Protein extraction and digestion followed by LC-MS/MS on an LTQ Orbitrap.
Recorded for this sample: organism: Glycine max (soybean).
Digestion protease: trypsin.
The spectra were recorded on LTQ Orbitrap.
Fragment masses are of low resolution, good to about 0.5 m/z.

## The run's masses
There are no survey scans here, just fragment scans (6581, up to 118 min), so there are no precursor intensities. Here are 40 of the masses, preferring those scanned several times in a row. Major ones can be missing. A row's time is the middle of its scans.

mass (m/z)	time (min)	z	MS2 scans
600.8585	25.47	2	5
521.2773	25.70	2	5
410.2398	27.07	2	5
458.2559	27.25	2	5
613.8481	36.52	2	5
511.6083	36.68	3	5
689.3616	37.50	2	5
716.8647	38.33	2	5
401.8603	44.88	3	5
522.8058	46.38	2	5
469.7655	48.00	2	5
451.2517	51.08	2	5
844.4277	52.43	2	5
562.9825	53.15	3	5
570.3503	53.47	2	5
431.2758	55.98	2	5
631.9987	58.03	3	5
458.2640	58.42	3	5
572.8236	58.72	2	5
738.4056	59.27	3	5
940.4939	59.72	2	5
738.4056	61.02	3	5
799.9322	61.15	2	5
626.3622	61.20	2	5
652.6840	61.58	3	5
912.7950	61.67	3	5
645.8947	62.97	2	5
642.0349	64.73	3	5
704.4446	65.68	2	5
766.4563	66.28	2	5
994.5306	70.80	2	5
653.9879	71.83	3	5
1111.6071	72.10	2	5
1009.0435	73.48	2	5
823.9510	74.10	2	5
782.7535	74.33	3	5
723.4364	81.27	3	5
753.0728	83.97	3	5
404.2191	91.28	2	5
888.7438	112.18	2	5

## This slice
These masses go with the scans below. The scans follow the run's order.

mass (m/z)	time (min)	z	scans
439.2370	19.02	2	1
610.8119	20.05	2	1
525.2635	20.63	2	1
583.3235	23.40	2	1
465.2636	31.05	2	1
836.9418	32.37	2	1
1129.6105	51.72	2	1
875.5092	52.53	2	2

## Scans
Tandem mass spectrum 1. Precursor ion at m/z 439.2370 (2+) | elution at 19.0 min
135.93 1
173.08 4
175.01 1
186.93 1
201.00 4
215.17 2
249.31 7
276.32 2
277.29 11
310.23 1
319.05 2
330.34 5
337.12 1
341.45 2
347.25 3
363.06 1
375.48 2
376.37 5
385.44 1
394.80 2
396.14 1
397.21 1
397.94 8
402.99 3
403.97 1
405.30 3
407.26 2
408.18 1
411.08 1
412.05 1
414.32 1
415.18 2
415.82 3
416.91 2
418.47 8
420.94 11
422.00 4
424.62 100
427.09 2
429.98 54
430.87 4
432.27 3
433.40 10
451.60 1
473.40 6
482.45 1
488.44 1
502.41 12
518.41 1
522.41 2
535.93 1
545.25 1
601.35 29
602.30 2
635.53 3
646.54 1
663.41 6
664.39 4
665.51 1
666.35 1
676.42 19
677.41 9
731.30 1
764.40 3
Peak labels:
y2+ 276.32
y3+ 405.30
y4+ 502.41
y5+ 601.35
y6+ 764.40
b2+ 277.29
b3+ 376.37
b4+ 473.40
a2+ 249.31
p-H2O++ 429.98
Possible sequences:
1. IYVPEEK | 98%

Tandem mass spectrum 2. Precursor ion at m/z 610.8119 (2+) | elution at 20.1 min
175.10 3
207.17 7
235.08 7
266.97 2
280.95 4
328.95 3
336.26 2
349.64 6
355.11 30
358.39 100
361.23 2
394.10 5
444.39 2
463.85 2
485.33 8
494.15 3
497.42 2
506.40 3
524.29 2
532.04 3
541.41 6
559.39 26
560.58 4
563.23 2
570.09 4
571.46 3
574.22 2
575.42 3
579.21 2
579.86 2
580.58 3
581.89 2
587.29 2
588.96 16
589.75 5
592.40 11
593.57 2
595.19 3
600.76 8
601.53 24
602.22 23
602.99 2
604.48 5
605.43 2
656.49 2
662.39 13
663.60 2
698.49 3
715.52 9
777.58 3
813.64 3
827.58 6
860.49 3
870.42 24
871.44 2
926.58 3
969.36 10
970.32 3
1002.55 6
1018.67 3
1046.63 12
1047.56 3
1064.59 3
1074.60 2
Peak labels:
y1+ 175.10
y2+ 361.23
y4+ 559.39
y5+ 715.52
y5++ 358.39
y9++ 575.42
b5+ 506.40
b6+ 662.39
b8+ 860.49
b9+ 1046.63
y4-H2O+ 541.41
y5-NH3+ 698.49
y7-NH3+ 870.42
a2+ 207.17
p-H2O++ 601.53
y4+ isotope 560.58
y7-NH3+ isotope 871.44
b9+ isotope 1047.56
Possible sequences:
1. AYVGDRPTWR | 99%

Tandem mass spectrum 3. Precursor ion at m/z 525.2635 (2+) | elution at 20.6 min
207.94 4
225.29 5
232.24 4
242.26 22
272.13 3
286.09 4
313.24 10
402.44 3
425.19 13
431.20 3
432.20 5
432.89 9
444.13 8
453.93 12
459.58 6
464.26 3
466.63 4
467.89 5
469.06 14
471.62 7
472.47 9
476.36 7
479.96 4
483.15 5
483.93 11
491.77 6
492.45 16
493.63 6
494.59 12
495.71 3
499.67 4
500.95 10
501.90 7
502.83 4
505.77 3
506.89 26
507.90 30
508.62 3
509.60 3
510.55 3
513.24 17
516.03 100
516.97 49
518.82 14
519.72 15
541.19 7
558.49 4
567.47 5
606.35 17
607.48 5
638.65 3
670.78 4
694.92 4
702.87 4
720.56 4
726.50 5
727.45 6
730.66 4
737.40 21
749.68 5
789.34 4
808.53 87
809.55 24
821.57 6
Peak labels:
y2+ 232.24
y4+ 492.45
y5+ 606.35
y6+ 737.40
y7+ 808.53
y8++ 469.06
b2+ 242.26
b3+ 313.24
b2-NH3+ 225.29
p-H2O++ 516.03
y4+ isotope 493.63
y5+ isotope 607.48
y7+ isotope 809.55
Possible sequences:
1. LQAMNPYGR | 99%

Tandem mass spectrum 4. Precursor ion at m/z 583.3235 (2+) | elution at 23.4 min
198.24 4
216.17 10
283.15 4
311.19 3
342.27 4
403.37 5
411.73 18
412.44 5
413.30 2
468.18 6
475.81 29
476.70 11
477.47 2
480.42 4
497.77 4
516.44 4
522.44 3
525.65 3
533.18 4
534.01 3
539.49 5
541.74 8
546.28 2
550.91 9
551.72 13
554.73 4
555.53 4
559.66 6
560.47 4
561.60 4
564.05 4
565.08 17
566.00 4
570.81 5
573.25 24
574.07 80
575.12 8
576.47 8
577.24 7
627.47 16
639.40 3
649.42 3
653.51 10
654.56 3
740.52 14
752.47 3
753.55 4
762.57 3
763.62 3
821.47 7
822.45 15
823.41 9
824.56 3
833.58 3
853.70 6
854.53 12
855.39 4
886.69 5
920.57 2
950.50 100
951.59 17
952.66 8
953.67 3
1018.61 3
Peak labels:
y4+ 480.42
y5+ 627.47
y6+ 740.52
y8+ 950.50
y8++ 475.81
b2+ 216.17
b5+ 539.49
b8+ 920.57
b2-H2O+ 198.24
b5-NH3+ 522.44
p-H2O++ 574.07
y8+ isotope 951.59
Possible sequences:
1. SKPIIFSM[+15.9949]AR | 45%
2. SKPLIFSM[+15.9949]AR | 45%
3. SKPILFSM[+15.9949]AR | 5%

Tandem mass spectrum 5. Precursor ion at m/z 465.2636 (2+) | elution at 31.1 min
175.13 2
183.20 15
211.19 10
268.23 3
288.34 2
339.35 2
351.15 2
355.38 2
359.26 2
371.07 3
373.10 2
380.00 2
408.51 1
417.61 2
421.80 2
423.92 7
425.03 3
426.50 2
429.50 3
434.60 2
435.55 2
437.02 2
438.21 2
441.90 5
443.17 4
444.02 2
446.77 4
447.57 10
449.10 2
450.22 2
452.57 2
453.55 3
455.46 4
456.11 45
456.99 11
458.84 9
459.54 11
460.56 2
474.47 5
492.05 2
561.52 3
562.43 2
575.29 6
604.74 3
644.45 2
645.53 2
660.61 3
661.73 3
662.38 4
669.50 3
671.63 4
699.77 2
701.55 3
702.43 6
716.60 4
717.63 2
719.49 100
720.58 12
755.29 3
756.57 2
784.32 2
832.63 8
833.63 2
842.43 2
Peak labels:
y3+ 474.47
y4+ 575.29
y5+ 662.38
y6+ 719.49
y7+ 832.63
b2+ 211.19
b3+ 268.23
y6-H2O+ 701.55
y6-NH3+ 702.43
a2+ 183.20
y6+ isotope 720.58
y7+ isotope 833.63
Possible sequences:
1. PLGSTWIR | 99%

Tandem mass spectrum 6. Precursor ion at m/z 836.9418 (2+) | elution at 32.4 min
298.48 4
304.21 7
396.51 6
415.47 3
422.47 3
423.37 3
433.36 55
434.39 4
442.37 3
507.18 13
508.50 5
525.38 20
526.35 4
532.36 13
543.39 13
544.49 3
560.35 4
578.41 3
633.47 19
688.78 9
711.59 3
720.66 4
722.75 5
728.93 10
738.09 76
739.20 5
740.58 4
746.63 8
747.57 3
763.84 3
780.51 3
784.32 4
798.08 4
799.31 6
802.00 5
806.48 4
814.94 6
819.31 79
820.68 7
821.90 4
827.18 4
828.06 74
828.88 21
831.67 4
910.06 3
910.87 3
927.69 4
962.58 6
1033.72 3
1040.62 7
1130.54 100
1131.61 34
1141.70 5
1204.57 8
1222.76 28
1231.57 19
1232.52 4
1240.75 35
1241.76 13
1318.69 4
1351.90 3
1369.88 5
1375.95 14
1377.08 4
Peak labels:
y2+ 304.21
y3+ 433.36
y4+ 532.36
y5+ 633.47
y6+ 746.63
y8+ 962.58
y9+ 1033.72
y10+ 1130.54
y11+ 1231.57
y12+ 1318.69
y13+ 1375.95
y13++ 688.78
y14++ 738.09
b3+ 298.48
b5+ 442.37
b6+ 543.39
b8+ 711.59
b10+ 927.69
b11+ 1040.62
b12+ 1141.70
b13+ 1240.75
b14+ 1369.88
y14-H2O++ 728.93
b6-H2O+ 525.38
b9-H2O+ 780.51
b13-H2O+ 1222.76
b14-H2O+ 1351.90
p-H2O++ 828.06
y3+ isotope 434.39
b6-H2O+ isotope 526.35
b6+ isotope 544.49
y6+ isotope 747.57
y10+ isotope 1131.61
y11+ isotope 1232.52
b13+ isotope 1241.76
y13+ isotope 1377.08
Possible sequences:
1. VVVGSTPASELTVEER | 99%

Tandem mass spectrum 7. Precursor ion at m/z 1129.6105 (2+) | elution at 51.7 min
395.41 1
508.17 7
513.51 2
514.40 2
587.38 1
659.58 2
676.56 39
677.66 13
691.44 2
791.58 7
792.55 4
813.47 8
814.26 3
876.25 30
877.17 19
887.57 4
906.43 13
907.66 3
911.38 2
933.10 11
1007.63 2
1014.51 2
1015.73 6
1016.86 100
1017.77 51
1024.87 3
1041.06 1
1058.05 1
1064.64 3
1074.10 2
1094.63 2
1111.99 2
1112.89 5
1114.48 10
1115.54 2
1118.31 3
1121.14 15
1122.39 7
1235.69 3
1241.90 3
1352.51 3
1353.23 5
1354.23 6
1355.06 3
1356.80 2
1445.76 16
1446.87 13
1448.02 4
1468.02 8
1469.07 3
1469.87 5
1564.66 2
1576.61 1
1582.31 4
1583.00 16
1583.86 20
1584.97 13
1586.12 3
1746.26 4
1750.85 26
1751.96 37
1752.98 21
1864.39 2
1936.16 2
Peak labels:
y6+ 791.58
y7+ 906.43
y10+ 1235.69
y12+ 1445.76
y15+ 1750.85
y15++ 876.25
y18++ 1016.86
b4+ 395.41
b8+ 813.47
b14+ 1468.02
b7+ or y5+ 676.56
b15+ or y13+ 1583.00
y6+ isotope 792.55
y12+ isotope 1446.87
b14+ isotope 1469.07
Possible sequences:
1. LIPAIPAHPLLTDDDYPQIR | 99%

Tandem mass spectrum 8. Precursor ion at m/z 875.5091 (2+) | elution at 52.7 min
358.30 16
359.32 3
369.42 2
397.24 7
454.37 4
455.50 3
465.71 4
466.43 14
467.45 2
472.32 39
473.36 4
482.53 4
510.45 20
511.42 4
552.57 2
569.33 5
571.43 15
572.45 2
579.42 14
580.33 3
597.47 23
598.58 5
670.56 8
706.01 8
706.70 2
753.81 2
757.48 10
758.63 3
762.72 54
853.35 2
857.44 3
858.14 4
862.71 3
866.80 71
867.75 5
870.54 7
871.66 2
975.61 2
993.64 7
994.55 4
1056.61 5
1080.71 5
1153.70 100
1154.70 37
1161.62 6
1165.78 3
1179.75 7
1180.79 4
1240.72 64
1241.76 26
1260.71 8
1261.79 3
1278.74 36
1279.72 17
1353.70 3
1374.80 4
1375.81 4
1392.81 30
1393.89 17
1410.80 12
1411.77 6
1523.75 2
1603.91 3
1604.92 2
Peak labels:
y3+ 358.30
y4+ 472.32
y5+ 571.43
y6+ 670.56
y7+ 757.48
y8+ 870.54
y10+ 1056.61
y11+ 1153.70
y12+ 1240.72
y13+ 1353.70
y14+ 1410.80
y14++ 706.01
y15++ 762.72
b4+ 397.24
b5+ 510.45
b6+ 597.47
b10+ 993.64
b11+ 1080.71
b12+ 1179.75
b13+ 1278.74
b14+ 1392.81
b16+ 1603.91
y4-H2O+ 454.37
b6-H2O+ 579.42
b9-H2O+ 862.71
b10-H2O+ 975.61
b14-H2O+ 1374.80
a4+ 369.42
a5+ 482.53
p-H2O++ 866.80
y3+ isotope 359.32
y4+ isotope 473.36
b5+ isotope 511.42
y5+ isotope 572.45
b6-H2O+ isotope 580.33
b6+ isotope 598.58
y7+ isotope 758.63
y8+ isotope 871.66
b10+ isotope 994.55
y11+ isotope 1154.70
b12+ isotope 1180.79
y12+ isotope 1241.76
b13+ isotope 1279.72
b14+ isotope 1393.89
y14+ isotope 1411.77
b16+ isotope 1604.92
Possible sequences:
1. IILGLSPGELSVVNPNK | 99%

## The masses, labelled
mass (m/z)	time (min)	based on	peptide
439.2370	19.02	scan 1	IYVPEEK
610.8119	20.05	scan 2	AYVGDRPTWR
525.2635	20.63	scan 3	LQAMNPYGR
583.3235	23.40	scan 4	SKPIIFSM[+15.9949]AR (I or L uncertain)
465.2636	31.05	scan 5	PLGSTWIR
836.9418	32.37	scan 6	VVVGSTPASELTVEER
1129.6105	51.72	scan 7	LIPAIPAHPLLTDDDYPQIR
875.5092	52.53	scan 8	IILGLSPGELSVVNPNK